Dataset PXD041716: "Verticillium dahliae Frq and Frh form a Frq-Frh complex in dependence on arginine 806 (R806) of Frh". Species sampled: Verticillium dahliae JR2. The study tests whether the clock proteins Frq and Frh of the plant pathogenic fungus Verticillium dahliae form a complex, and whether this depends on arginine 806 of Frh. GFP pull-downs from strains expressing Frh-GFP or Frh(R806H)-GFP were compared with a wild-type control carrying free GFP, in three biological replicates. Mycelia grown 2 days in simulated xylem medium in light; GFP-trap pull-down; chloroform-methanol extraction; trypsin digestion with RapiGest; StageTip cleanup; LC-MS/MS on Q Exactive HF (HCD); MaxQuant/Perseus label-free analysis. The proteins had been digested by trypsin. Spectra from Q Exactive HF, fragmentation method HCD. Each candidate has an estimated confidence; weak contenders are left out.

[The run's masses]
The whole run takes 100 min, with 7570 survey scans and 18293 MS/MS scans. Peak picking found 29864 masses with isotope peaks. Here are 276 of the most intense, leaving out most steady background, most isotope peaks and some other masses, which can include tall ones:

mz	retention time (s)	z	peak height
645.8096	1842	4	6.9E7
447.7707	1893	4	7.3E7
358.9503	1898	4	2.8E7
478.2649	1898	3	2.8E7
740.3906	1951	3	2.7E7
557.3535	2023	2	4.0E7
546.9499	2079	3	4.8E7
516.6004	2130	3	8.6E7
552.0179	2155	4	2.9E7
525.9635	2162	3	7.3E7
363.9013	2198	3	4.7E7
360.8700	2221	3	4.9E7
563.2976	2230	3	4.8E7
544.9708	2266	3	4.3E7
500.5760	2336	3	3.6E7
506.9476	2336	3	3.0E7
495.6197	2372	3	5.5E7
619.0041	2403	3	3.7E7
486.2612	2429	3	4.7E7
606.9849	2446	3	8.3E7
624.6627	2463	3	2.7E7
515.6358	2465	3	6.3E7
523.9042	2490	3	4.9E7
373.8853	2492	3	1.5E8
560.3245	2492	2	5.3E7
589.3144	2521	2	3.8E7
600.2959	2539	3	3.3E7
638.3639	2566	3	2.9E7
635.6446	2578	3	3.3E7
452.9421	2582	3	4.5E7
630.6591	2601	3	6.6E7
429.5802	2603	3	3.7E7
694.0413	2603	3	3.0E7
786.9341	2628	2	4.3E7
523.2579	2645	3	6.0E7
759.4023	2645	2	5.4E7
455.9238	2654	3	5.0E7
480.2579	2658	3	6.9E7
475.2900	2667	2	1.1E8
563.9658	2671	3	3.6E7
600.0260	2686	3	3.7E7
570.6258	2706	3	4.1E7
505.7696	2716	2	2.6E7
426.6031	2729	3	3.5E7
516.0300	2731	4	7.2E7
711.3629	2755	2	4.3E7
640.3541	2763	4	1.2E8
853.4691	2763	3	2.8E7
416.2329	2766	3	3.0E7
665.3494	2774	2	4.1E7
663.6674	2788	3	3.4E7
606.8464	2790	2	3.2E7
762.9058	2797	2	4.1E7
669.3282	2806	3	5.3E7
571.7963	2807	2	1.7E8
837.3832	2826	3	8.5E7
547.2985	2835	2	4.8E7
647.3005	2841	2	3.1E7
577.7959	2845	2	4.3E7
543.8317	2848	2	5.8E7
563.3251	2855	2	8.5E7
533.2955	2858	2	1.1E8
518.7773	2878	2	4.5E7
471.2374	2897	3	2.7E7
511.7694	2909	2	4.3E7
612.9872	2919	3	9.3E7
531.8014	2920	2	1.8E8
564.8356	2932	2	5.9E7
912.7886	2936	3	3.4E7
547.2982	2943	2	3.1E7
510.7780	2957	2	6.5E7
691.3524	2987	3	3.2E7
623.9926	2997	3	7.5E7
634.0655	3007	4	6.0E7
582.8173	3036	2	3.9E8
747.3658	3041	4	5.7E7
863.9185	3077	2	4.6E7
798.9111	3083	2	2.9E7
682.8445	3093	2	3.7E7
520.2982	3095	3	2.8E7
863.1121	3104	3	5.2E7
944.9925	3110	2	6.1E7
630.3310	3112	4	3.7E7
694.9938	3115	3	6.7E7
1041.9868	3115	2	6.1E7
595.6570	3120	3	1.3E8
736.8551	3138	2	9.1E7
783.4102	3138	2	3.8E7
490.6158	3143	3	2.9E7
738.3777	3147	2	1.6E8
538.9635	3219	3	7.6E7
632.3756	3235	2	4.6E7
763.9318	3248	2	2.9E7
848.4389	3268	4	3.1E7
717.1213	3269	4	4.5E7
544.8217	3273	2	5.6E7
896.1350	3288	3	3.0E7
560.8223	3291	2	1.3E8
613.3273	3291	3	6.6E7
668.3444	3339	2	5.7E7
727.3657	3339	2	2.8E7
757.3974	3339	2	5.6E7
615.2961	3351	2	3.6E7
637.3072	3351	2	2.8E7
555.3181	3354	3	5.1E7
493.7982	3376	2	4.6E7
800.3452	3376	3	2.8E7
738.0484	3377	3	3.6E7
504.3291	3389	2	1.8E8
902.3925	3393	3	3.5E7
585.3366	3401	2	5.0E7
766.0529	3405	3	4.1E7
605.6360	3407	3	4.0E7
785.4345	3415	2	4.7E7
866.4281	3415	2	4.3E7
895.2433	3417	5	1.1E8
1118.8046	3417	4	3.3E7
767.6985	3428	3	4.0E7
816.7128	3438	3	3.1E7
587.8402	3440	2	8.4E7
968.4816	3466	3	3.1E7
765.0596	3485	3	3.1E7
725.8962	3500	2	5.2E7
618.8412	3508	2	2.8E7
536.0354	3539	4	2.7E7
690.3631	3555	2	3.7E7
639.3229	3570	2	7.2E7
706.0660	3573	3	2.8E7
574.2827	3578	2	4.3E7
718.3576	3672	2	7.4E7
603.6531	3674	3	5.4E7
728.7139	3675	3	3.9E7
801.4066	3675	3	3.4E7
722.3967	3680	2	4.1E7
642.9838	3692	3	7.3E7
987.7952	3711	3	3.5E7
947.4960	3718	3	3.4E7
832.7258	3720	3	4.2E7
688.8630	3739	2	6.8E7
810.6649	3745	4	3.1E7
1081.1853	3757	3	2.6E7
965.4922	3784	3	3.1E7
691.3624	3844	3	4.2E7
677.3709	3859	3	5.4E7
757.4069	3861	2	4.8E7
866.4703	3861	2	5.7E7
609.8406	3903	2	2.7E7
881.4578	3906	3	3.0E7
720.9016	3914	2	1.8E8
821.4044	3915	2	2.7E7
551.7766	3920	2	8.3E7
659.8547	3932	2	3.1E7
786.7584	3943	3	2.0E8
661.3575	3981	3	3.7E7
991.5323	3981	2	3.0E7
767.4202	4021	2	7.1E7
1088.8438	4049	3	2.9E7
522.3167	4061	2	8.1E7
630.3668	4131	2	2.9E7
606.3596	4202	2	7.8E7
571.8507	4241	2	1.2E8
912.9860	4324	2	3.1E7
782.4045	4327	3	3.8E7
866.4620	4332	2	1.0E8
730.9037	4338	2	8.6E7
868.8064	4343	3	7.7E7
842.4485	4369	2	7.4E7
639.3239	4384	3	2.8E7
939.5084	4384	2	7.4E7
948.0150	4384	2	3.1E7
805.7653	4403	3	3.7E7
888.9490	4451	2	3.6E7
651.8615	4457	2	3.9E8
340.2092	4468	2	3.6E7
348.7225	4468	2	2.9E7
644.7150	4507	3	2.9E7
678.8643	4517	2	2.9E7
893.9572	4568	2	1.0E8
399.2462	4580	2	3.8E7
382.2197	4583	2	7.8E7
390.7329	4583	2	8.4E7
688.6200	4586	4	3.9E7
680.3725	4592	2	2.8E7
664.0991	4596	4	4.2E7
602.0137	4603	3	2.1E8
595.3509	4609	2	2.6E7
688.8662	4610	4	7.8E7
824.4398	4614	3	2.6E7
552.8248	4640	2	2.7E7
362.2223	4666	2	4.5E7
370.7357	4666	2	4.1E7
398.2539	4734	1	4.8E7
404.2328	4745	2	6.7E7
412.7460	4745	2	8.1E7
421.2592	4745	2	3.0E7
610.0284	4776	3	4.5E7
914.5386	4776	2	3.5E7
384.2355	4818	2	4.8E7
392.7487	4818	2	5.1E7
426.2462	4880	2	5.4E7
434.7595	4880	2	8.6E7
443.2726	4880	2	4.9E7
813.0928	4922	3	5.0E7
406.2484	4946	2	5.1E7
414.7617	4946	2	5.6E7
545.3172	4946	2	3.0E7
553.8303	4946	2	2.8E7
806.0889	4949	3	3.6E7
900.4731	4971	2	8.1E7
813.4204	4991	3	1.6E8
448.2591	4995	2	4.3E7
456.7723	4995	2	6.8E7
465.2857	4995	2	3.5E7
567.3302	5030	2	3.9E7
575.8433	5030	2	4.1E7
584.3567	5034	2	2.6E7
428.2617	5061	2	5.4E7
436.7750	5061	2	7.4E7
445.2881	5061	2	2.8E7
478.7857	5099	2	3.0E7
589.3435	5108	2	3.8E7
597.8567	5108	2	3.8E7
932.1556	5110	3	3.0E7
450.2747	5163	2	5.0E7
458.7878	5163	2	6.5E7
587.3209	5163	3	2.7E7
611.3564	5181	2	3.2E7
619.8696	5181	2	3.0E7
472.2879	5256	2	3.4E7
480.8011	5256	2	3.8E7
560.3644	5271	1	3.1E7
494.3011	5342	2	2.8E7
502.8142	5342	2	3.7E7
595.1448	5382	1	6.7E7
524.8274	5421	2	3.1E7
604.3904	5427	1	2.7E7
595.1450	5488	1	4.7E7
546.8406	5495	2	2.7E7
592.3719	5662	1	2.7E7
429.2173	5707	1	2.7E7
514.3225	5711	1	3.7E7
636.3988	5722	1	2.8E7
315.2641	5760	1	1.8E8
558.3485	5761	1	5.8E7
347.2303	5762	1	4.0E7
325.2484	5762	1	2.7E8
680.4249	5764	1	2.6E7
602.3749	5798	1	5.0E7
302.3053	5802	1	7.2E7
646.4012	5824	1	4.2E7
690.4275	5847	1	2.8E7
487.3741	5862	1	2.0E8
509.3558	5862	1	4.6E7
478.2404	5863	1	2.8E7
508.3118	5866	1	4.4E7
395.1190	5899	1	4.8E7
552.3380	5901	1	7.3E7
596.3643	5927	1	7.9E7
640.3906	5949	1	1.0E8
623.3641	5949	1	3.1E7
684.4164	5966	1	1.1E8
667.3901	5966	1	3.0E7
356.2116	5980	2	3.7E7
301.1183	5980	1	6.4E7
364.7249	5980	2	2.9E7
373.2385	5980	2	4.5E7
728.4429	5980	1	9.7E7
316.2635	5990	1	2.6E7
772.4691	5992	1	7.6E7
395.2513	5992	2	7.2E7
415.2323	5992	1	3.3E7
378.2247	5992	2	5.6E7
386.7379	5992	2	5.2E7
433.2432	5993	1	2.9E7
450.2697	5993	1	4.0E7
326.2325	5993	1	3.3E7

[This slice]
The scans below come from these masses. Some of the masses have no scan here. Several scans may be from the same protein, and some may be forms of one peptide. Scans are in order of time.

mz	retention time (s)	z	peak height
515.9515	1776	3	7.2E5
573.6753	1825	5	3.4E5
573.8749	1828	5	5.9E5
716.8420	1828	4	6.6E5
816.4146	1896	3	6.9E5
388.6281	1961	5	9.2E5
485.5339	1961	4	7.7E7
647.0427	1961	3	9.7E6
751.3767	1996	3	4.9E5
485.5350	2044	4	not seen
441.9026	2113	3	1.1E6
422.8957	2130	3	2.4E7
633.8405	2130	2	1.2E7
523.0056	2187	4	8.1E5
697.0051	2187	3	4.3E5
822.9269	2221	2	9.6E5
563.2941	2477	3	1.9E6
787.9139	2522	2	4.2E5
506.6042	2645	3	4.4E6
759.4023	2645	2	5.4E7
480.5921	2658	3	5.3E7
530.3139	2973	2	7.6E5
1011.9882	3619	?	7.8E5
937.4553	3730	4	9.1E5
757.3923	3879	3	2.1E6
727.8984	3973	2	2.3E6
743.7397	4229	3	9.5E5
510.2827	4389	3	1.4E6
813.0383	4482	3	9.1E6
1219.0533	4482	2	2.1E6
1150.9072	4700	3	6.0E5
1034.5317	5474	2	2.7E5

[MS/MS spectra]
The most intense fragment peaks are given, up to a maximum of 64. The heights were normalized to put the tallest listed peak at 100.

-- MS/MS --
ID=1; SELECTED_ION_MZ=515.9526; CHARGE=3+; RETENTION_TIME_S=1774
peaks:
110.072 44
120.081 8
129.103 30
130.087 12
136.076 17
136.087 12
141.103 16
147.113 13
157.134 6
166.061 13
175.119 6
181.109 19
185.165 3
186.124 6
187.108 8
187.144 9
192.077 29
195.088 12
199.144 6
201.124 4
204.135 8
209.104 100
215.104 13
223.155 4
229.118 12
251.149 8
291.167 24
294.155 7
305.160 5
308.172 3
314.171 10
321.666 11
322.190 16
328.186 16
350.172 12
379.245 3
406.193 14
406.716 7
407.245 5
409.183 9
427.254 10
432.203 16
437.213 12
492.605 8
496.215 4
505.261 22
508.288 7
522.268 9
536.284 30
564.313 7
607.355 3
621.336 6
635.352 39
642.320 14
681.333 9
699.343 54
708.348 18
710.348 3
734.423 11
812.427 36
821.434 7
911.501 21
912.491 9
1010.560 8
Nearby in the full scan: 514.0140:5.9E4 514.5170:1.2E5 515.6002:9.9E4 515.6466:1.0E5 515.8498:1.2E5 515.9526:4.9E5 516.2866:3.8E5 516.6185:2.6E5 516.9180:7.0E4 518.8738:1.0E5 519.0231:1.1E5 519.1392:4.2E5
Identified fragments:
ion	m/z
y1	147.113
y2	204.135
y3	291.167
y4	406.193
y5	505.261
y6	642.320
y6^2+	321.666
y7	699.343
y7^2+	350.172
y8	812.427
y8^2+	406.716
y9	911.501
y10	1010.560
b2	209.104
b3	322.190
b4	437.213
b5	536.284
b6	635.352
b7	734.423
y1-H2O	129.103
y1-NH3	130.087
y2-H2O	186.124
y2-NH3	187.108
y4-NH3^2+	195.088
y7-H2O	681.333
a2	181.109
a5	508.288
a6	607.355
internal-VV	199.144
internal-IN(+0.98)-CO	201.124
internal-N(+0.98)V	215.104
internal-HI-CO	223.155
internal-IN(+0.98)	229.118
internal-HI	251.149
internal-GHV	294.155
internal-IGH	308.172
internal-N(+0.98)VV	314.171
internal-IN(+0.98)V	328.186
internal-GHVD	409.183
internal-IN(+0.98)VV	427.254
imm H	110.072
Sequence: AHIN(+0.98)VVVIGHVDSGK [99%]

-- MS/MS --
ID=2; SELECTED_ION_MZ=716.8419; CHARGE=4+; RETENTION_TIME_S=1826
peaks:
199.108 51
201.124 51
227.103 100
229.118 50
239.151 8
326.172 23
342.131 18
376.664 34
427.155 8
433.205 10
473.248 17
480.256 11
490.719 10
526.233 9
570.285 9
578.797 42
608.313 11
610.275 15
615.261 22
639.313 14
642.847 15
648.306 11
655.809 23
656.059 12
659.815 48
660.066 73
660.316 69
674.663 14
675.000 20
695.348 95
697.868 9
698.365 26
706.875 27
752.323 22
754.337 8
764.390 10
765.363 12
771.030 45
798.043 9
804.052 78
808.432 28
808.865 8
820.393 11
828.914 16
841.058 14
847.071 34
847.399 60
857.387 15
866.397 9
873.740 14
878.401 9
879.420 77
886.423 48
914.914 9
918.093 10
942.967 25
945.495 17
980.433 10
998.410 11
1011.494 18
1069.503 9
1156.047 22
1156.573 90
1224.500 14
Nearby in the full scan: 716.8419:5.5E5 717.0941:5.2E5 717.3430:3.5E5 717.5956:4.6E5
Identified fragments:
ion	m/z
y4	480.256
y5	608.313
y6	695.348
y7	808.432
y8	945.495
y8^2+	473.248
y10	1156.573
y10^2+	578.797
y11^2+	642.847
y12^2+	706.875
y13^2+	764.390
y14^2+	828.914
y15^2+	886.423
y16^2+	942.967
y17^2+	1011.494
y17^3+	674.663
y20^2+	1156.047
y20^3+	771.030
y21^3+	804.052
y22^3+	847.071
y23^3+	879.420
y23^4+	659.815
b2	229.118
b3	326.172
b9	980.433
b9^2+	490.719
y10-NH3^2+	570.285
y12-H2O^2+	697.868
y12-NH3^2+	698.365
y14-NH3^2+	820.393
a2	201.124
internal-PE-CO	199.108
internal-PE	227.103
internal-DPE	342.131
internal-SSDH	427.155
internal-PEVSSD	615.261
y23^4+ isotope	660.066
y23^4+ 2nd isotope	660.316
y17^3+ isotope	675.000
y22^3+ isotope	847.399
Sequence: IDPEVSSDHLDEDQKPNHISQAFSR [99%]

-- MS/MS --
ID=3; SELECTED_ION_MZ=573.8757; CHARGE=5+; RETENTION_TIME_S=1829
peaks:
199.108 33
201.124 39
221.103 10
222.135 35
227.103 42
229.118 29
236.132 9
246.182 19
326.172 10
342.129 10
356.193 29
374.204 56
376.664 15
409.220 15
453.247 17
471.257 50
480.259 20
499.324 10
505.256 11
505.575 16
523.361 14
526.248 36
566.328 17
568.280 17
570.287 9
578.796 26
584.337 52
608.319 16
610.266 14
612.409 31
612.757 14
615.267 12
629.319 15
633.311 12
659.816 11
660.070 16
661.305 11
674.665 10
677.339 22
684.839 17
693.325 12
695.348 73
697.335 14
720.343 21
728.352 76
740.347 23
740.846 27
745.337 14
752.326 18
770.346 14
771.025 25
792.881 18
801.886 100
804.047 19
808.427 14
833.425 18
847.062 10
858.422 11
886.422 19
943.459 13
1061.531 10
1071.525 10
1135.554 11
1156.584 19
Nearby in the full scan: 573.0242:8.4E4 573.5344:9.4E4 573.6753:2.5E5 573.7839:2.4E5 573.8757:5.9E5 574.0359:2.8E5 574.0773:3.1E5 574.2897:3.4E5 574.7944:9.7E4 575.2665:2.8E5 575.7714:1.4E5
Identified fragments:
ion	m/z
y3	409.220
y4	480.259
y5	608.319
y6	695.348
y7	808.427
y10	1156.584
y10^2+	578.796
y15^2+	886.422
y17^3+	674.665
y20^3+	771.025
y21^3+	804.047
y22^3+	847.062
b2	229.118
b3	326.172
b7	728.352
y6-H2O	677.339
y10-NH3^2+	570.287
a2	201.124
internal-DPE	342.129
Sequence: IDPEVSSDHLDEDQKPNHISQAFSR isolated at M+1 [98%]

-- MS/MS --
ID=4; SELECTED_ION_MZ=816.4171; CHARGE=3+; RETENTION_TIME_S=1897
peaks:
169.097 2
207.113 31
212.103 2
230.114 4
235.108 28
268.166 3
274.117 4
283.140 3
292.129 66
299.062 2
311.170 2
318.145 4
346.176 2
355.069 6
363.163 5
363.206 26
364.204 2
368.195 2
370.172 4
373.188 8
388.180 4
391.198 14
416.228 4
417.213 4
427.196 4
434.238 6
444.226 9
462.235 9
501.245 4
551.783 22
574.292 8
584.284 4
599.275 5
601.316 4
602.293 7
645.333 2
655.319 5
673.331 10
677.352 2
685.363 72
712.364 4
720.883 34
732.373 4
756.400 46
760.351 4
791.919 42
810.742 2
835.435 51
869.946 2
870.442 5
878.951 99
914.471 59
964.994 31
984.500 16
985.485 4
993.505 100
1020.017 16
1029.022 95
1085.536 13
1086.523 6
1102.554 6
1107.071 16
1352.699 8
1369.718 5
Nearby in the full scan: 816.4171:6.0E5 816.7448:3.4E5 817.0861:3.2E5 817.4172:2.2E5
Identified fragments:
ion	m/z
y6	574.292
y8^2+	416.228
y11	1102.554
y11^2+	551.783
y12^2+	601.316
y14	1369.718
y14^2+	685.363
y15^2+	720.883
y16^2+	756.400
y17^2+	791.919
y18^2+	835.435
y19^2+	878.951
y20^2+	914.471
y21^2+	964.994
y22^2+	993.505
y23^2+	1029.022
y25^2+	1107.071
b2	235.108
b3	292.129
b4	391.198
b5	462.235
y11-NH3	1085.536
y14-NH3	1352.699
y15-NH3^2+	712.364
y19-H2O^2+	869.946
y19-NH3^2+	870.442
y22-H2O^2+	984.500
y23-H2O^2+	1020.017
b3-H2O	274.117
b4-H2O	373.188
b5-H2O	444.226
b6-H2O	501.245
b7-H2O	602.293
b8-H2O	673.331
a2	207.113
a4	363.206
a5	434.238
p-NH3^3+	810.742
internal-AP	169.097
internal-AGT-H2O	212.103
internal-AGT	230.114
internal-PAV	268.166
internal-AAAP	311.170
Sequence: SFGVAGTASSAAAPAVPSSTRPTGSGR [99%]

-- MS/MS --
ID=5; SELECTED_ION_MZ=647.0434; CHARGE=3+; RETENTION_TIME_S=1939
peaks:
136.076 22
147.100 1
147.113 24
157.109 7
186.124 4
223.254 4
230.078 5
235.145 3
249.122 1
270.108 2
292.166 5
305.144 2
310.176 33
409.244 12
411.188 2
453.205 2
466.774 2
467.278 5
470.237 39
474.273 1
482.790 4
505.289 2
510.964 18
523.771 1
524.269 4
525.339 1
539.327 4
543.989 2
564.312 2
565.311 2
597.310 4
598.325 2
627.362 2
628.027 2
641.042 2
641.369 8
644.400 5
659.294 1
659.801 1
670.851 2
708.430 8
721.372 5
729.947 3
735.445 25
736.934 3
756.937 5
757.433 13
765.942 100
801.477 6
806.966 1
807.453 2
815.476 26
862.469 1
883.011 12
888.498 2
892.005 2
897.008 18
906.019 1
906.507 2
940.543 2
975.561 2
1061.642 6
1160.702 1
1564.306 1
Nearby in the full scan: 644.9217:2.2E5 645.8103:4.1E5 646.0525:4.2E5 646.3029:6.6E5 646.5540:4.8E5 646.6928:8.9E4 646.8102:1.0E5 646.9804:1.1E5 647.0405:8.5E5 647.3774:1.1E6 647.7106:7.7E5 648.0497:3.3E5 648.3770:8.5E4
Identified fragments:
ion	m/z
y1	147.113
y2	310.176
y3	409.244
y4	524.269
y7	862.469
y8	975.561
y12^2+	735.445
y15^2+	892.005
b4	470.237
b5	598.325
b8^2+	482.790
b9^2+	539.327
b11^2+	644.400
b12^2+	708.430
b13^2+	765.942
b14^2+	815.476
b15^2+	897.008
y2-H2O	292.166
y15-H2O^2+	883.011
b4-NH3	453.205
b8-NH3^2+	474.273
b13-H2O^2+	756.937
b13-NH3^2+	757.433
b14-NH3^2+	806.966
b15-NH3^2+	888.498
p-H2O^3+	641.042
p-NH3^3+	641.369
imm Y	136.076
Sequence: RPTDKPLRLPLQDVYK [99%]

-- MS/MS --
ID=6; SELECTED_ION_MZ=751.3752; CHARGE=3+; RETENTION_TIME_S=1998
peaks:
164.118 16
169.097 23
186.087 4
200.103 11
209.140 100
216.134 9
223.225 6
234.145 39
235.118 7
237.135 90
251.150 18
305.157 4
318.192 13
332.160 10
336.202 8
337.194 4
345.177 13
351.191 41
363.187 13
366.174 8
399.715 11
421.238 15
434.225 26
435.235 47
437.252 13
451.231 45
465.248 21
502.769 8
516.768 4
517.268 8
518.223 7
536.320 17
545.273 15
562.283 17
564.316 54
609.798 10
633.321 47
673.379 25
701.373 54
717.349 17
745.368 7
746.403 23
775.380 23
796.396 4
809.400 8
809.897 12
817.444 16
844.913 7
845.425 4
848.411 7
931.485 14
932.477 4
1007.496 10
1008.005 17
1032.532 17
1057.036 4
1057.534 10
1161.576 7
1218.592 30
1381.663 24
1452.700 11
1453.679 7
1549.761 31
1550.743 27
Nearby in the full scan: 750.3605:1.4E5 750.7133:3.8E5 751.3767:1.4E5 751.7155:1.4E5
Identified fragments:
ion	m/z
y2	234.145
y3	363.187
y4	434.225
y5	562.283
y6	633.321
y7	746.403
y8	817.444
y9	931.485
y11	1161.576
y13	1381.663
y14	1452.700
y15	1549.761
y15^2+	775.380
y19^2+	1007.496
y20^2+	1057.036
b2	237.135
b3	336.202
b4	451.231
b5	564.316
b6	701.373
b6^2+	351.191
b7^2+	399.715
b8^2+	435.235
b9	1032.532
b9^2+	516.768
b10^2+	545.273
b11	1218.592
b11^2+	609.798
b13^2+	717.349
b15^2+	809.400
y2-H2O	216.134
y3-H2O	345.177
b3-H2O	318.192
a2	209.140
a5	536.320
a6	673.379
internal-PA	169.097
internal-NA	186.087
internal-AQ	200.103
internal-HP	235.118
internal-IH	251.150
internal-PAY	332.160
internal-VDIH	465.248
internal-PAYGE	518.223
b9^2+ isotope	517.268
b15^2+ isotope	809.897
y19^2+ isotope	1008.005
y20^2+ isotope	1057.534
Sequence: HVVDIHPAYGETNALAQAESK isolated at M+2 [99%]

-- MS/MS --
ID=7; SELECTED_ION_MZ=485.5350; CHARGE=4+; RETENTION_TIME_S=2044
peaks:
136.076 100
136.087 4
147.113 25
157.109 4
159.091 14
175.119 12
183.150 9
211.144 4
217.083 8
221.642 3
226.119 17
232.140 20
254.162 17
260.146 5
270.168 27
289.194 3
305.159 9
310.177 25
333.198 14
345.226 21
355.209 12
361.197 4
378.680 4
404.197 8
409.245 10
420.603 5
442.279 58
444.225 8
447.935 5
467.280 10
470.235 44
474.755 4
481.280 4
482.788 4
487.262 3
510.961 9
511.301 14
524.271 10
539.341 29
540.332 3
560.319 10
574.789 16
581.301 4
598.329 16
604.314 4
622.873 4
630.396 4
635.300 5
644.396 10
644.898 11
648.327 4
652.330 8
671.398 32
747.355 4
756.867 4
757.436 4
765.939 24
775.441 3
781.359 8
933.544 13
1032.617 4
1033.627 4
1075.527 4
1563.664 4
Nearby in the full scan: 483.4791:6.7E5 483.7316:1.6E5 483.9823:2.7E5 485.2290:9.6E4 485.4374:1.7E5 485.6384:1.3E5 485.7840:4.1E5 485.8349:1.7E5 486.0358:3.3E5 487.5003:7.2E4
The same neutral mass as scan 5, at another charge, but 2 min later. Recurring here: that scan's b5, b8^2+, b11^2+, b13^2+, y1, y2, y3 and y4.
Identified fragments:
ion	m/z
y1	147.113
y2	310.177
y3	409.245
y4	524.271
y5	652.330
y10^2+	622.873
y11^2+	671.398
y11^3+	447.935
b2	254.162
b3	355.209
b4	470.235
b5	598.329
b8^2+	482.788
b11^2+	644.396
b13^2+	765.939
b13^3+	510.961
y5-NH3	635.300
b5-NH3	581.301
b13-NH3^2+	757.436
p-NH3^4+	481.280
internal-PL-CO	183.150
internal-PL	211.144
internal-TD	217.083
imm Y	136.076
b11^2+ isotope	644.898
Sequence: RPTDKPLRLPLQDVYK [99%]

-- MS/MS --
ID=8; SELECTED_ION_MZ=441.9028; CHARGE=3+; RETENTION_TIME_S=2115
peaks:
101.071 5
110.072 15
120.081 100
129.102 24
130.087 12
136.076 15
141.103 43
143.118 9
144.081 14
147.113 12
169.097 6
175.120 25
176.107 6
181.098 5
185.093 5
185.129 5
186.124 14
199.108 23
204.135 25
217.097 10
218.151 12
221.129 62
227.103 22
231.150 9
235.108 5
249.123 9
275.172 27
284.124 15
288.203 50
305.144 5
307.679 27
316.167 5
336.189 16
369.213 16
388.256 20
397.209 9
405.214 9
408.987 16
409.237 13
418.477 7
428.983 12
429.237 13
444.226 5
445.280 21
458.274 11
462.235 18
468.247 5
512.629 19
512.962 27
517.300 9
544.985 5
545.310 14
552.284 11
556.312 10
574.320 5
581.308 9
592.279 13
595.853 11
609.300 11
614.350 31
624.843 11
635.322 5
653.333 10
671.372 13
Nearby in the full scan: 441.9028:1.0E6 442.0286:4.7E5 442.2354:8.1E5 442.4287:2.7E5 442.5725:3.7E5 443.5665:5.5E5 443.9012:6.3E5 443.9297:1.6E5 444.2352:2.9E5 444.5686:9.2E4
Identified fragments:
ion	m/z
y1	147.113
y2	218.151
y4	388.256
y5	517.300
y6	614.350
y6^2+	307.679
b1	186.124
b3	462.235
b4	609.300
y1-H2O	129.102
y1-NH3	130.087
b2-NH3	316.167
b3-H2O	444.226
b4-NH3	592.279
a4	581.308
internal-PEG	284.124
internal-PEGI	397.209
internal-PEGIA	468.247
imm F	120.081
Sequence: (+57.02)-KFEFTPEGIAK [55%]; else K(+57.02)FEFTPEGIAK [10%]
Too few site-determining ions to place the modification firmly.

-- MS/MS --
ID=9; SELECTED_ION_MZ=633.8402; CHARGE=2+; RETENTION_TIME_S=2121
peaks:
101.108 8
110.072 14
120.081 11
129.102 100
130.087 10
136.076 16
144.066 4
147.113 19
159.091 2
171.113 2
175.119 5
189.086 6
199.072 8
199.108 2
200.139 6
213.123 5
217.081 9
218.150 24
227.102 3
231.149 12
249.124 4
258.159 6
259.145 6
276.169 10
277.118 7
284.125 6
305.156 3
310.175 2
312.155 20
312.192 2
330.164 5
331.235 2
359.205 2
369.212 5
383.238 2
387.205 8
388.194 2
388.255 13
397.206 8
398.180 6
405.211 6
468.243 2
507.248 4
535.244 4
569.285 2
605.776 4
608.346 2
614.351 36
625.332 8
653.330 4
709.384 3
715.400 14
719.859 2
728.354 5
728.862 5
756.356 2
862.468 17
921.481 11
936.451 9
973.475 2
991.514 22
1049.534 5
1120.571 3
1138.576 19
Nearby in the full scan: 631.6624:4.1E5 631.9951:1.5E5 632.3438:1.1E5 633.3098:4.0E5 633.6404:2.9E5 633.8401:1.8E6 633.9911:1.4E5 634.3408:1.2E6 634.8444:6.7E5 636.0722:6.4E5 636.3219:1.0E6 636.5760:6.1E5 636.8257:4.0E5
Identified fragments:
ion	m/z
y1	147.113
y2	218.150
y3	331.235
y4	388.255
y6	614.351
y7	715.400
y8	862.468
y9	991.514
y10	1138.576
b2	276.169
b3	405.211
b5	653.330
b8	936.451
b9	1049.534
b10	1120.571
y1-H2O	129.102
y1-NH3	130.087
y2-H2O	200.139
b2-H2O	258.159
b2-NH3	259.145
b3-H2O	387.205
a1	101.108
p-NH3^2+	625.332
internal-GI	171.113
internal-TP	199.108
internal-PE	227.102
internal-FT	249.124
internal-FE	277.118
internal-PEG	284.125
internal-PEGI	397.206
internal-PEGIA	468.243
imm F	120.081
Sequence: KFEFTPEGIAK [99%]

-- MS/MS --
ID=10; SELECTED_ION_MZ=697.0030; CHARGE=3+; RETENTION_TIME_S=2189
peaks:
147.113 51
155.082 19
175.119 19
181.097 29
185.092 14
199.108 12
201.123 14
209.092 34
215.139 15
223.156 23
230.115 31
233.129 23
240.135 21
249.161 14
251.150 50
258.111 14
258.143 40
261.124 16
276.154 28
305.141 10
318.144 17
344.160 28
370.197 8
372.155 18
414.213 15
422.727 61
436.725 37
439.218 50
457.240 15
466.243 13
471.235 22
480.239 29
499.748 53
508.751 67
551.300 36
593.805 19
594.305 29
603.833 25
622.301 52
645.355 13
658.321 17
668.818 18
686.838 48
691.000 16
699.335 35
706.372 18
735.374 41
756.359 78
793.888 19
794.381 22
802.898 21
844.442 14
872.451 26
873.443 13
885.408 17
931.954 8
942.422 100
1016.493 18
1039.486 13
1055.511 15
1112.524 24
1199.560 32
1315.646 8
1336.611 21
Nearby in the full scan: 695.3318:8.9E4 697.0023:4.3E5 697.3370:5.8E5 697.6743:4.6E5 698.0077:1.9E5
Identified fragments:
ion	m/z
y1	147.113
y2	276.154
y3	439.218
y5	699.335
y6	756.359
y7	885.408
y8	942.422
y9	1055.511
y10	1112.524
y11	1199.560
y12	1336.611
y12^2+	668.818
y14^2+	793.888
y16^2+	931.954
y2-H2O	258.143
b2-H2O	209.092
b3-H2O	372.155
b5-H2O	622.301
b6-H2O	735.374
b7-H2O	872.451
b7-H2O^2+	436.725
b8-H2O^2+	480.239
b9-H2O	1016.493
b9-H2O^2+	508.751
b11-H2O^2+	593.805
b12-H2O	1315.646
b12-H2O^2+	658.321
b13-H2O^2+	686.838
a2	199.108
p-H2O^3+	691.000
internal-GP	155.082
internal-LH-CO	223.156
internal-PY-CO	233.129
internal-LH	251.150
internal-PY	261.124
internal-GPY	318.144
internal-YLH	414.213
Sequence: EPYLHLHSGLGEGPYYEK [99%]

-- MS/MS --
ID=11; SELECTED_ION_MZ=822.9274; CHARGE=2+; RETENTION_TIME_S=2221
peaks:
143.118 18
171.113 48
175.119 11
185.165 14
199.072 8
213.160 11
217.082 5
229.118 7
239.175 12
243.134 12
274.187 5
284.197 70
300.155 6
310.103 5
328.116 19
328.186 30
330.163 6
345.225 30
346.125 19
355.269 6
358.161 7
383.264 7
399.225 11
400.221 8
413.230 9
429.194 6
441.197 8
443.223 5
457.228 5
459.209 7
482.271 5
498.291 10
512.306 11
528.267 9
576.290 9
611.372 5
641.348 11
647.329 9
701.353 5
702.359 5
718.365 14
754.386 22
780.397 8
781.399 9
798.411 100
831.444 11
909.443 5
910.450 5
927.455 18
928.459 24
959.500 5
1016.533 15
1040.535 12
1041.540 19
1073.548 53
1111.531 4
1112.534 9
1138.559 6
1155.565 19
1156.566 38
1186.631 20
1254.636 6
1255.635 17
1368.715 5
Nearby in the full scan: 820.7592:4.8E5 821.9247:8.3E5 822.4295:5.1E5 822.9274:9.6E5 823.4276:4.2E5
Identified fragments:
ion	m/z
y1	175.119
y3	413.230
y4	576.290
y5	647.329
y6	718.365
y7	831.444
y8	959.500
y9	1016.533
y10	1073.548
y11	1186.631
b2	217.082
b3	346.125
b4	459.209
y10-H2O^2+	528.267
y12-H2O^2+	641.348
b2-H2O	199.072
b3-H2O	328.116
b4-H2O	441.197
b9-NH3	910.450
internal-LLG	284.197
Sequence: ESELLGGQLAAYHTR [99%]

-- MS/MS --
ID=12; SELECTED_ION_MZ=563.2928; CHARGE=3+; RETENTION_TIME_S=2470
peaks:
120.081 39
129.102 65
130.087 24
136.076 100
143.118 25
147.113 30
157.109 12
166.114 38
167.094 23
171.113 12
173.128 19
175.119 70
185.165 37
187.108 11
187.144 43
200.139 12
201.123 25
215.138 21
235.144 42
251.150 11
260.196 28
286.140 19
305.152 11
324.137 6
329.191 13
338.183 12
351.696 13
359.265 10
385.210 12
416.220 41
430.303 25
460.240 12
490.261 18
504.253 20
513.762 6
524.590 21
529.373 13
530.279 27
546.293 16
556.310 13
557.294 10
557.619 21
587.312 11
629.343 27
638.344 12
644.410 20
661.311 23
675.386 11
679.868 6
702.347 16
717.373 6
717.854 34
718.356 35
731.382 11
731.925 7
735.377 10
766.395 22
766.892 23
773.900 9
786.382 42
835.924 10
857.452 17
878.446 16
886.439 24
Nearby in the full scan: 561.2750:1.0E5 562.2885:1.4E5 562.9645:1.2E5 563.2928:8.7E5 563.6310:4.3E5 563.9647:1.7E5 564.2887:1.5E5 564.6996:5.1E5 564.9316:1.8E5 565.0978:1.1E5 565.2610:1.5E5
Identified fragments:
ion	m/z
y1	175.119
y2^2+	166.114
y5^2+	351.696
y6^2+	416.220
y8^2+	530.279
y11^2+	717.854
y12^2+	766.395
b5	629.343
b7	857.452
y1-H2O	157.109
y4-NH3	556.310
p-H2O^3+	557.294
p-NH3^3+	557.619
imm F	120.081
y11^2+ isotope	718.356
y12^2+ isotope	766.892
Sequence: RPFIDLDEELERR [90%]

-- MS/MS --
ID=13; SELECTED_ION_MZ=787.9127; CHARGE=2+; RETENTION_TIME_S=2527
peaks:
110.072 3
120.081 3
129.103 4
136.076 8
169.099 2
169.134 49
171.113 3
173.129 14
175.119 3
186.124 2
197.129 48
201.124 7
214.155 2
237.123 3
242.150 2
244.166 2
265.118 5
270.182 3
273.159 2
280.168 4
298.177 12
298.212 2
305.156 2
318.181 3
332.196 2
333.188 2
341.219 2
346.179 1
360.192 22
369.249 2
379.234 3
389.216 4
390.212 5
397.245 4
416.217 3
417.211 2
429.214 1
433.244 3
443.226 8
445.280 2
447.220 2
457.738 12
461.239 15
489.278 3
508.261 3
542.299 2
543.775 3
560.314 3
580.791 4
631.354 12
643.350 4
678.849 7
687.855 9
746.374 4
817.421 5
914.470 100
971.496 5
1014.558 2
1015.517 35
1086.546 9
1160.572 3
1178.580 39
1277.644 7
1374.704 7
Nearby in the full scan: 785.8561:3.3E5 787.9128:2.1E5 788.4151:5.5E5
Identified fragments: nothing assigned
Sequence: unidentified

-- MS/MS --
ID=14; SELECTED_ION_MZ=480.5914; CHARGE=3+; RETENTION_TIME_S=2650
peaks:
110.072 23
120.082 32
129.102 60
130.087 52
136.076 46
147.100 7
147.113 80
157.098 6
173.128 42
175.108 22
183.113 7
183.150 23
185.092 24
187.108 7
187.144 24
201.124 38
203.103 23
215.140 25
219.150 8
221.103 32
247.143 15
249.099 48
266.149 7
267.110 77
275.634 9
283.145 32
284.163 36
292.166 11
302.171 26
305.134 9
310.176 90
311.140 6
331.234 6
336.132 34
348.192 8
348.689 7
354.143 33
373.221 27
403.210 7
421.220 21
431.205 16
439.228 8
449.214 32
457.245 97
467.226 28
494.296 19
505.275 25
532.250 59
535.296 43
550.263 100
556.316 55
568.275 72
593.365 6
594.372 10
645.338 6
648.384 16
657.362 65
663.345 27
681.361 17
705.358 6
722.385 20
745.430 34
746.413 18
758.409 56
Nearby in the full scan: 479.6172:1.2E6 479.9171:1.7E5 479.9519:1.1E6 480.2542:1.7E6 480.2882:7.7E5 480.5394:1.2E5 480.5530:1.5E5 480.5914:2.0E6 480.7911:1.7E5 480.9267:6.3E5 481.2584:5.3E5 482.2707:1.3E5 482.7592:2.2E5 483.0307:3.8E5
Identified fragments: nothing assigned
Sequence: no peptide assigned

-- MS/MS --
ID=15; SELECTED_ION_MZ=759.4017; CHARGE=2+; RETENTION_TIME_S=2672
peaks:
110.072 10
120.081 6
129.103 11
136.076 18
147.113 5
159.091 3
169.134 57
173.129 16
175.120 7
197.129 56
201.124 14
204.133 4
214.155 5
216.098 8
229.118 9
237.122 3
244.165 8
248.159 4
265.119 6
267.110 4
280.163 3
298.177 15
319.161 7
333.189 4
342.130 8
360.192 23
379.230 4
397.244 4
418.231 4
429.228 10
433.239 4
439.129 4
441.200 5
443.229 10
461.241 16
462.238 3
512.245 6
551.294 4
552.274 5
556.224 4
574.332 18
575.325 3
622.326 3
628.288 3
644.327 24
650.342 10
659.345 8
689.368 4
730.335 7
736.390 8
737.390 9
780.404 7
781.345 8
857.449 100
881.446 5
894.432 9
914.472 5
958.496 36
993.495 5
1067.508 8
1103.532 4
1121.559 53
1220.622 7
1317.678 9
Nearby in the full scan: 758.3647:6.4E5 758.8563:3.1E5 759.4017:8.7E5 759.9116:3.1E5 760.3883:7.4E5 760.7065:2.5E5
Identified fragments:
ion	m/z
y1	175.120
y3	333.189
y6	574.332
y9	857.449
y9^2+	429.228
y10	958.496
y11	1121.559
y12	1220.622
y13	1317.678
y13^2+	659.345
b2	201.124
b3	298.177
b4	397.244
y11-H2O^2+	552.274
y13-H2O^2+	650.342
b3-H2O	280.163
b4-H2O	379.230
a2	173.129
internal-PV-CO	169.134
internal-PV	197.129
internal-YT-CO	237.122
internal-YT	265.119
internal-PVY	360.192
internal-PVYT	461.241
imm Y	136.076
Sequence: SLPVYTPADAAVASR [99%]

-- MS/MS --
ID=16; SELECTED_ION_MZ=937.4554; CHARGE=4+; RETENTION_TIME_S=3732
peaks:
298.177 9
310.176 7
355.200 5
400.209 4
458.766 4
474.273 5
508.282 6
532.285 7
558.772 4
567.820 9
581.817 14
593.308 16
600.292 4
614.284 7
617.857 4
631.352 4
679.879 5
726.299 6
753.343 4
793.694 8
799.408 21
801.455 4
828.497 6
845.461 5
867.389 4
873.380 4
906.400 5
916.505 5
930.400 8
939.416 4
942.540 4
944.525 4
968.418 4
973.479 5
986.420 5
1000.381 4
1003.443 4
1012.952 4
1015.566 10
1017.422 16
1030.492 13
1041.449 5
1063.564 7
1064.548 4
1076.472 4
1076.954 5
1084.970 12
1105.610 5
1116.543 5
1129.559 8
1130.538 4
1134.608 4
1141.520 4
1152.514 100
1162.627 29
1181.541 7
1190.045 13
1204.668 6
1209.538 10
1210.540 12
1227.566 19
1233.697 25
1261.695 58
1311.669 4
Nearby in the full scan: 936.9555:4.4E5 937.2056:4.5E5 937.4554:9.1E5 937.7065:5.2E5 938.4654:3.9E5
Identified fragments:
ion	m/z
y2	310.176
y4	593.308
y5	753.343
y6	867.389
y9	1152.514
b15^2+	801.455
internal-PIS	298.177
internal-PISG	355.200
Sequence: KVGYNPKTVAFVPISGFN(+0.98)GDNM(+15.99)LQPSTNC(+57.02)PWYK [40%]; else KVGYNPKTVAFVPISGFNGDN(+0.98)M(+15.99)LQPSTNC(+57.02)PWYK [10%]; else KVGYNPKTVAFVPISGFNGDNM(+15.99)LQPSTNC(+57.02)PWYK isolated at M+1 [5%]
Either deamidation, or the instrument picked a heavier isotope.

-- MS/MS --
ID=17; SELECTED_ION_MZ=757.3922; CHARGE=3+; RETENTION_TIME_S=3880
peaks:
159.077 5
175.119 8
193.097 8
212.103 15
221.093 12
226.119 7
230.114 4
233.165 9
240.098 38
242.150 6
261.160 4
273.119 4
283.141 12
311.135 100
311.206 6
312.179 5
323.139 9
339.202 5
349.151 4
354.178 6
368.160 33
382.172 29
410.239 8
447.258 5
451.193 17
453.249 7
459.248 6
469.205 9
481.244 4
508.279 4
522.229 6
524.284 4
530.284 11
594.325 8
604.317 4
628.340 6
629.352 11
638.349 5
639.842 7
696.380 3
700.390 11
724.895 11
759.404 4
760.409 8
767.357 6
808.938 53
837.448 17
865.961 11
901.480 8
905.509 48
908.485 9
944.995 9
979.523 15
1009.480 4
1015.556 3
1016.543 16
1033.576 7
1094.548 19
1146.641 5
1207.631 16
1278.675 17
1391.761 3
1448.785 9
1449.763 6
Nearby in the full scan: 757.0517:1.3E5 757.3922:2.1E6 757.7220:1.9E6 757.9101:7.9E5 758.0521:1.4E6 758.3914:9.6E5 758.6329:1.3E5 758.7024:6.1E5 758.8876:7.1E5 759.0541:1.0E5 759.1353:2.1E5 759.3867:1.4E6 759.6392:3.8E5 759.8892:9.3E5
Identified fragments:
ion	m/z
y1	175.119
y2	312.179
y3	459.248
y4	530.284
y5	629.352
y6	700.390
y7	837.448
y8	908.485
y9	979.523
y10	1094.548
y11	1207.631
y11^2+	604.317
y12	1278.675
y12^2+	639.842
y13	1391.761
y13^2+	696.380
y14	1448.785
y14^2+	724.895
y15^2+	760.409
y16^2+	808.938
y17^2+	865.961
y18^2+	901.480
y19^2+	944.995
b2	240.098
b3	311.135
b4	382.172
b5	469.205
b5-H2O	451.193
b6-H2O	522.229
a2	212.103
a3	283.141
a4	354.178
internal-AS	159.077
internal-PAG	226.119
internal-AAS	230.114
internal-AGL	242.150
internal-SAN	273.119
internal-PAGL	339.202
internal-PAGLA	410.239
Sequence: (-17.03)-QQAASANPAGLALDAAHAVAFHR [90%]
Probable second peptide in the scan: GYFIQPTIFSNVK (2+), giving b2 221.093, b3 368.160, y4 447.258, b4 481.244, y5 594.325, y8 905.509, y9 1033.576

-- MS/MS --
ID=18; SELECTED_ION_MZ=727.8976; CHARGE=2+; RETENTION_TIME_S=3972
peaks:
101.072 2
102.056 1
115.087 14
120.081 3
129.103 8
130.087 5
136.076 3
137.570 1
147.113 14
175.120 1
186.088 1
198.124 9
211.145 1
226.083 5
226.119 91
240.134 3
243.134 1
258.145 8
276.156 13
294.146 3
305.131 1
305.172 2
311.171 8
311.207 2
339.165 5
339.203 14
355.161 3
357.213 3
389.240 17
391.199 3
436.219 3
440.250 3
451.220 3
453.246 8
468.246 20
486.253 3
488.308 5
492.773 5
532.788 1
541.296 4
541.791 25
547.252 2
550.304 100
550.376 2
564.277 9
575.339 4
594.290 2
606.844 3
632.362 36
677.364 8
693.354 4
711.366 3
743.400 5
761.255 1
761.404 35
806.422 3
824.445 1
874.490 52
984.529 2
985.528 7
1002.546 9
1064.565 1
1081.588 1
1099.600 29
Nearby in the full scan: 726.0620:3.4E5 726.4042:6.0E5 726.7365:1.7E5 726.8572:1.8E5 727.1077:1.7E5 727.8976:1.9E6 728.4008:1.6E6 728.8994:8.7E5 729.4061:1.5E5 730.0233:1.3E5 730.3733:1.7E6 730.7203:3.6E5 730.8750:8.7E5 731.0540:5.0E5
Identified fragments:
ion	m/z
y1	147.113
y2	276.156
y3	389.240
y4	488.308
y5	575.339
y6	632.362
y7	761.404
y8	874.490
y9	1002.546
y10	1099.600
y10^2+	550.304
y11^2+	606.844
b4	453.246
y1-H2O	129.103
y1-NH3	130.087
y2-H2O	258.145
y7-H2O	743.400
y9-H2O	984.529
y9-NH3	985.528
y9-H2O^2+	492.773
y10-H2O	1081.588
y10-H2O^2+	541.296
y10-NH3^2+	541.791
b2-NH3	226.083
b3-NH3	339.165
b4-NH3	436.219
b5-NH3	564.277
b6-NH3	677.364
a1	101.072
internal-PQ-CO	198.124
internal-LP	211.145
internal-PQ	226.119
internal-LE	243.134
internal-LPQ	339.203
internal-GSVL	357.213
internal-PQLE	468.246
imm E	102.056
Sequence: QNLPQLEGSVLEK [99%]

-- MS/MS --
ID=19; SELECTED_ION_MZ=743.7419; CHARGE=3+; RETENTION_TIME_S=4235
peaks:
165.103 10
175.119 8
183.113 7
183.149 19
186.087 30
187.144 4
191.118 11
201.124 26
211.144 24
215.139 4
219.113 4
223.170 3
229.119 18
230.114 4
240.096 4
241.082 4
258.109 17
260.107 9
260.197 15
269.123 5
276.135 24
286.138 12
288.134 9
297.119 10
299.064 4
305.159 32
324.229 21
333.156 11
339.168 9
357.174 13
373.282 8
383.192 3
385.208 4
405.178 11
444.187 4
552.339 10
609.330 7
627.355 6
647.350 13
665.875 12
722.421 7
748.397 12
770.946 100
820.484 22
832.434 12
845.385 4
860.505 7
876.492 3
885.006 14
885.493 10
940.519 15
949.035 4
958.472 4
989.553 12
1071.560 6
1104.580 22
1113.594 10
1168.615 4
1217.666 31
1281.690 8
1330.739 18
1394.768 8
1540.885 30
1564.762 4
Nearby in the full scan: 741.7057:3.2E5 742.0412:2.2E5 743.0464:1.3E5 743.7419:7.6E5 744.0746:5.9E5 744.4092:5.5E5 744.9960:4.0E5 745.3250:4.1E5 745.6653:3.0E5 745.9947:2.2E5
Identified fragments:
ion	m/z
y2	260.197
y3	373.282
y3^2+	187.144
y7	860.505
y8	989.553
y9	1104.580
y10	1217.666
y10^2+	609.330
y11	1330.739
y11^2+	665.875
y12^2+	722.421
y13	1540.885
y13^2+	770.946
y14^2+	820.484
y15^2+	885.006
y16^2+	949.035
b3	186.087
b4	333.156
y15-NH3^2+	876.492
y16-NH3^2+	940.519
b5-NH3	444.187
a4	305.159
internal-PL-CO	183.149
internal-AF-CO	191.118
internal-EV-CO	201.124
internal-PL	211.144
internal-AF	219.113
internal-EV	229.119
internal-QE-CO	230.114
internal-QE-H2O	240.096
internal-QE	258.109
internal-FQ	276.135
internal-PLL	324.229
internal-FQE	405.178
internal-PLLLD	552.339
Sequence: GGAFQEVPLLLDEKETELLK [99%]

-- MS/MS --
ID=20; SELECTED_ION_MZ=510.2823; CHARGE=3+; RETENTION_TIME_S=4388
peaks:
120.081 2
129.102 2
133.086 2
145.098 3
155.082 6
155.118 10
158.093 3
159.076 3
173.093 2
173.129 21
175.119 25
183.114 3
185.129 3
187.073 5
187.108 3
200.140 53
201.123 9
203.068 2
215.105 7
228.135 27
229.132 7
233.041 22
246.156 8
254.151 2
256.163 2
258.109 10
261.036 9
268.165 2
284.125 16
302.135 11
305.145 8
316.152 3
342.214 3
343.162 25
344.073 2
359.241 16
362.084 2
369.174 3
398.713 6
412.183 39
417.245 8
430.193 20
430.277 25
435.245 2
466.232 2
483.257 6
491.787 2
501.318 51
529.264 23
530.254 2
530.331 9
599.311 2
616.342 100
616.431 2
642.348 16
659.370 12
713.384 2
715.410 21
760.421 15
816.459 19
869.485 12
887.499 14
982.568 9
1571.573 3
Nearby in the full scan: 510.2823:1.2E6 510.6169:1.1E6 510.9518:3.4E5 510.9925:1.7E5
Identified fragments:
ion	m/z
y1	175.119
y2	246.156
y3	359.241
y4	430.277
y5	501.318
y6	616.342
y7	715.410
y8	816.459
y9	887.499
b2	228.135
b3	343.162
b4	430.193
b5	529.264
b6	642.348
b7	713.384
y1-NH3	158.093
y2-NH3	229.132
y3-NH3	342.214
y6-NH3	599.311
y9-H2O	869.485
y9-H2O^2+	435.245
y10-H2O	982.568
y10-H2O^2+	491.787
b4-H2O	412.183
a2	200.140
internal-AT-CO	145.098
internal-AT-H2O	155.082
internal-DA-CO	159.076
internal-AT	173.093
internal-TV-CO	173.129
internal-TV-H2O	183.114
internal-IA	185.129
internal-DA	187.073
internal-SV	187.108
internal-TV	201.123
internal-DS	203.068
internal-VD	215.105
internal-AAL	256.163
internal-DAA	258.109
internal-VDS-H2O	284.125
internal-VDS	302.135
internal-TVD	316.152
Sequence: (+57.02)-AVDSVIATVDAALAR [75%]

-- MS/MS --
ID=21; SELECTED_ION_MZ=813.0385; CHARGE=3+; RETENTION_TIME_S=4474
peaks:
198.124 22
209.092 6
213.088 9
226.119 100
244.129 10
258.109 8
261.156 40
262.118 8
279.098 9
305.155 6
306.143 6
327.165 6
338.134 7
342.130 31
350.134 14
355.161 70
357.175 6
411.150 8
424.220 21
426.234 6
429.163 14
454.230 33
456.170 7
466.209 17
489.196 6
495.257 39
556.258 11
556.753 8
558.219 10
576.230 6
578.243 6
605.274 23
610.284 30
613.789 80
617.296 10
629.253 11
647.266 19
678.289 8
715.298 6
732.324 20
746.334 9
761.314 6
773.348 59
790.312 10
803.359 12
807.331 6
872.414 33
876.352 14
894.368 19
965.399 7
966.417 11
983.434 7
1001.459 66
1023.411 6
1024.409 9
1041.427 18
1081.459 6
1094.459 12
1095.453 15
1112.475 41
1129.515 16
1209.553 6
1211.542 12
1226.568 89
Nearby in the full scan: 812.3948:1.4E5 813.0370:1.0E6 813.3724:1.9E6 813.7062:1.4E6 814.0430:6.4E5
Identified fragments:
ion	m/z
y2	261.156
y3	424.220
y4	495.257
y5	610.284
y6	773.348
y7	872.414
y8	1001.459
y9	1129.515
y10	1226.568
y10^2+	613.789
b4	466.209
b6	678.289
b7	807.331
b8	894.368
b9	1041.427
b10	1112.475
b11	1211.542
y2-NH3	244.129
y9-H2O^2+	556.258
y9-NH3^2+	556.753
y10-NH3	1209.553
y10-NH3^2+	605.274
b7-NH3	790.312
b8-H2O	876.352
b9-NH3	1024.409
b10-H2O	1094.459
b10-NH3	1095.453
internal-PQ-CO	198.124
internal-PD	213.088
internal-PQ	226.119
internal-QE	258.109
internal-FN	262.118
internal-YD	279.098
internal-SFA	306.143
internal-PDE	342.130
internal-YDA	350.134
internal-PQE	355.161
internal-QEV	357.175
internal-PDES	429.163
internal-VPQE	454.230
internal-NPDE	456.170
internal-PDESF	576.230
internal-PQEVY	617.296
internal-PDESFA	647.266
internal-PQEVYD	732.324
Sequence: FGFNPDESFAVPQEVYDAYNK [99%]

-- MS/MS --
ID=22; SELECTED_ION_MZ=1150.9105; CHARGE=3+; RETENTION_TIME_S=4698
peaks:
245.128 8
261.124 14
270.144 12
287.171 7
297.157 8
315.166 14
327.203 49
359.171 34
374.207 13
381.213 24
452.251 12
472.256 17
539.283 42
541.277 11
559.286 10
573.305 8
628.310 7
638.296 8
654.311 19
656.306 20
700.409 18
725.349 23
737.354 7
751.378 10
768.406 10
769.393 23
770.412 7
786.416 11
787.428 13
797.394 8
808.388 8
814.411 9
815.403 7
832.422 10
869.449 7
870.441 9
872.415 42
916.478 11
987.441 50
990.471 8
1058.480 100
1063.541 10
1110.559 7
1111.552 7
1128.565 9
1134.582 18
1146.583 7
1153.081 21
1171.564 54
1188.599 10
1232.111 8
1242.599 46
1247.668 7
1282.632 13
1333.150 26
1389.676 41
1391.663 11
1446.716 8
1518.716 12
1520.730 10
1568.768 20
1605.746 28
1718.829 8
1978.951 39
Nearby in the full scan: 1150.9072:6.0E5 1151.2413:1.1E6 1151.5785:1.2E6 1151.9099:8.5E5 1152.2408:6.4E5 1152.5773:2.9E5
Identified fragments:
ion	m/z
y3	381.213
y4	452.251
y5	539.283
y5^2+	270.144
y6	654.311
y7	725.349
y8	872.415
y9	987.441
y10	1058.480
y11	1171.564
y12	1242.599
y13	1389.676
y14	1518.716
y15	1605.746
y16	1718.829
y18	1978.951
y21^2+	1153.081
y22^2+	1188.599
y23^2+	1232.111
y24^2+	1282.632
y25^2+	1333.150
y27^2+	1446.716
y29^2+	1568.768
b4	315.166
b6	559.286
b8	786.416
b12	1146.583
b4-H2O	297.157
b6-H2O	541.277
b7-NH3	656.306
b8-H2O	768.406
b8-NH3	769.393
b9-H2O	869.449
b9-NH3	870.441
b12-H2O	1128.565
a4	287.171
internal-PF	245.128
internal-PY	261.124
internal-PTK	327.203
internal-PFN	359.171
internal-PYL	374.207
internal-PFNL	472.256
internal-PFNLT	573.305
internal-PYLSEF	737.354
Sequence: GLGSPFNLTTSAPTKPYLSEFAIADFADSAYAK [99%]

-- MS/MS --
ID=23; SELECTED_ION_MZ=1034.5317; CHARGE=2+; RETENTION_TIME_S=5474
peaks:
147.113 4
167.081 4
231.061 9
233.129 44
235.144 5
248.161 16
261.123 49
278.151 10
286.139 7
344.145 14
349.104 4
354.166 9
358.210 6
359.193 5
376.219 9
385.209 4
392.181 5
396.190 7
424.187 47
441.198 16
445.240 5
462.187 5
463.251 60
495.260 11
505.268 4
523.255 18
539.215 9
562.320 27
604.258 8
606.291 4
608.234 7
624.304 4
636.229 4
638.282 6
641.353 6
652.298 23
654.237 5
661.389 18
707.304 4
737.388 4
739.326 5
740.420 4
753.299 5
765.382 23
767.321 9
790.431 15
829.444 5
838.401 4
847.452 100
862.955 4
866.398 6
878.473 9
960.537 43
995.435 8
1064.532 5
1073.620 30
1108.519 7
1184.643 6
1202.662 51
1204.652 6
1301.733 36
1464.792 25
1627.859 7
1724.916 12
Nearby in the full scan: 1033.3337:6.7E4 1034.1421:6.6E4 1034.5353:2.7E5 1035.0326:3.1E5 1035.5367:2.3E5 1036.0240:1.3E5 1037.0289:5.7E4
Identified fragments:
ion	m/z
y1	147.113
y2	248.161
y3	376.219
y4	463.251
y5	562.320
y6	661.389
y7	790.431
y8	847.452
y9	960.537
y10	1073.620
y11	1202.662
y12	1301.733
y13	1464.792
y14	1627.859
y15	1724.916
y15^2+	862.955
b2	231.061
b3	344.145
b4	441.198
b5	604.258
b6	767.321
b7	866.398
b8	995.435
b9	1108.519
y3-H2O	358.210
y3-NH3	359.193
y4-H2O	445.240
y8-H2O	829.444
y11-H2O	1184.643
a6	739.326
a7	838.401
internal-PY-CO	233.129
internal-PY	261.123
internal-GEV	286.139
internal-GEVV	385.209
internal-YVE	392.181
internal-PYY	424.187
internal-YVEL	505.268
internal-PYYV	523.255
internal-PYYVE	652.298
internal-PYYVEL	765.382
Sequence: DDLPYYVELLGEVVSQTK [99%]

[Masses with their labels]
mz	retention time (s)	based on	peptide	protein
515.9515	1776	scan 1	AHIN(+0.98)VVVIGHVDSGK	Elongation factor 1-alpha (A0AA44WCG4)
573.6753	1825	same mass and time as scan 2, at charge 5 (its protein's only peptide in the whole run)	IDPEVSSDHLDEDQKPNHISQAFSR	FGGY-family pentulose kinase (A0AA44WS95) (rests on one peptide)
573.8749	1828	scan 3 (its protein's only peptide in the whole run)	IDPEVSSDHLDEDQKPNHISQAFSR isolated at M+1	FGGY-family pentulose kinase (A0AA44WS95) (rests on one peptide)
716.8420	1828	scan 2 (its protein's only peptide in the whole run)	IDPEVSSDHLDEDQKPNHISQAFSR	FGGY-family pentulose kinase (A0AA44WS95) (rests on one peptide)
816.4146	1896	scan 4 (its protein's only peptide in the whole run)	SFGVAGTASSAAAPAVPSSTRPTGSGR	UBX domain-containing protein (A0AA45AL26) (rests on one peptide)
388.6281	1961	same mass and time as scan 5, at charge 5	RPTDKPLRLPLQDVYK	Elongation factor 1-alpha (A0AA44WCG4)
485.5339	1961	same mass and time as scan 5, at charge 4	RPTDKPLRLPLQDVYK	Elongation factor 1-alpha (A0AA44WCG4)
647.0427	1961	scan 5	RPTDKPLRLPLQDVYK	Elongation factor 1-alpha (A0AA44WCG4)
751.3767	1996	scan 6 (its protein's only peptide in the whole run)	HVVDIHPAYGETNALAQAESK isolated at M+2	FGGY-family pentulose kinase (A0AA44WS95) (rests on one peptide)
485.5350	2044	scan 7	RPTDKPLRLPLQDVYK	Elongation factor 1-alpha (A0AA44WCG4)
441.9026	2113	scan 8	(+57.02)-KFEFTPEGIAK (uncertain)	Transketolase (A0A2J8FS45), if the peptide is right
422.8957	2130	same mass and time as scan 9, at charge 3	KFEFTPEGIAK	Transketolase (A0A2J8FS45)
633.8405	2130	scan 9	KFEFTPEGIAK	Transketolase (A0A2J8FS45)
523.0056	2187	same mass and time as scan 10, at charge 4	EPYLHLHSGLGEGPYYEK	SMP-30/Gluconolactonase/LRE-like region domain-containing protein (A0A2J8BSL2)
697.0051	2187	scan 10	EPYLHLHSGLGEGPYYEK	SMP-30/Gluconolactonase/LRE-like region domain-containing protein (A0A2J8BSL2)
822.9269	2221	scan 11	ESELLGGQLAAYHTR	Cytochrome b-c1 complex subunit 2, mitochondrial (A0A2J8D2Q4)
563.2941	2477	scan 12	RPFIDLDEELERR	Pentafunctional AROM polypeptide (A0A444RYM9)
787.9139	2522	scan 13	no label	-
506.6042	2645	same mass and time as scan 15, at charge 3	SLPVYTPADAAVASR	Transketolase (A0A2J8FS45)
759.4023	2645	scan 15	SLPVYTPADAAVASR	Transketolase (A0A2J8FS45)
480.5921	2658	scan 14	no label	-
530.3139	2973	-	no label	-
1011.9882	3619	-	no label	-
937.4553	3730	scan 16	KVGYNPKTVAFVPISGFN(+0.98)GDNM(+15.99)LQPSTNC(+57.02)PWYK (only a guess)	Elongation factor 1-alpha (A0AA44WCG4), if the peptide is right
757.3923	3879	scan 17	(-17.03)-QQAASANPAGLALDAAHAVAFHR	Cytochrome b-c1 complex subunit 2, mitochondrial (A0A2J8D2Q4)
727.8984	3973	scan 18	QNLPQLEGSVLEK	Transketolase (A0A2J8FS45)
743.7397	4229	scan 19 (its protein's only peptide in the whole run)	GGAFQEVPLLLDEKETELLK	L-lactate dehydrogenase (A0A444RXW3) (rests on one peptide)
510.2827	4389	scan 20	(+57.02)-AVDSVIATVDAALAR (uncertain)	Large ribosomal subunit protein mL60 (A0A2J8D6B2), if the peptide is right
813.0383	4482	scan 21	FGFNPDESFAVPQEVYDAYNK	Transketolase (A0A2J8FS45)
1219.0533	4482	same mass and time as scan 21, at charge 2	FGFNPDESFAVPQEVYDAYNK	Transketolase (A0A2J8FS45)
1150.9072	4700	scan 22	GLGSPFNLTTSAPTKPYLSEFAIADFADSAYAK	Cytochrome b-c1 complex subunit 2, mitochondrial (A0A2J8D2Q4)
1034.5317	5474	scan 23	DDLPYYVELLGEVVSQTK	Cytochrome b-c1 complex subunit 2, mitochondrial (A0A2J8D2Q4)

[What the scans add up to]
- Scans 1, 5 and 7: 2 peptides of Elongation factor 1-alpha (BJF96_g9814, A0AA44WCG4). These scans cover residues 7-21 and 253-268 of its 474 residues. Scan 16 may belong here too.
- Scans 2, 3 and 6: 2 peptides of FGGY-family pentulose kinase (BJF96_g911, A0AA44WS95). These scans cover residues 312-336 and 388-408 of its 620 residues.
- Scans 9, 15, 18 and 21: 4 peptides of Transketolase (BJF96_g2608, A0A2J8FS45). These scans cover residues 280-300, 345-359, 528-540 and 648-658 of its 685 residues. Scan 8 may belong here too.
- Scans 11, 17, 22 and 23: 4 peptides of Cytochrome b-c1 complex subunit 2, mitochondrial (BJF96_g4910, A0A2J8D2Q4). These scans cover residues 100-114, 126-143 and 161-216 of its 458 residues.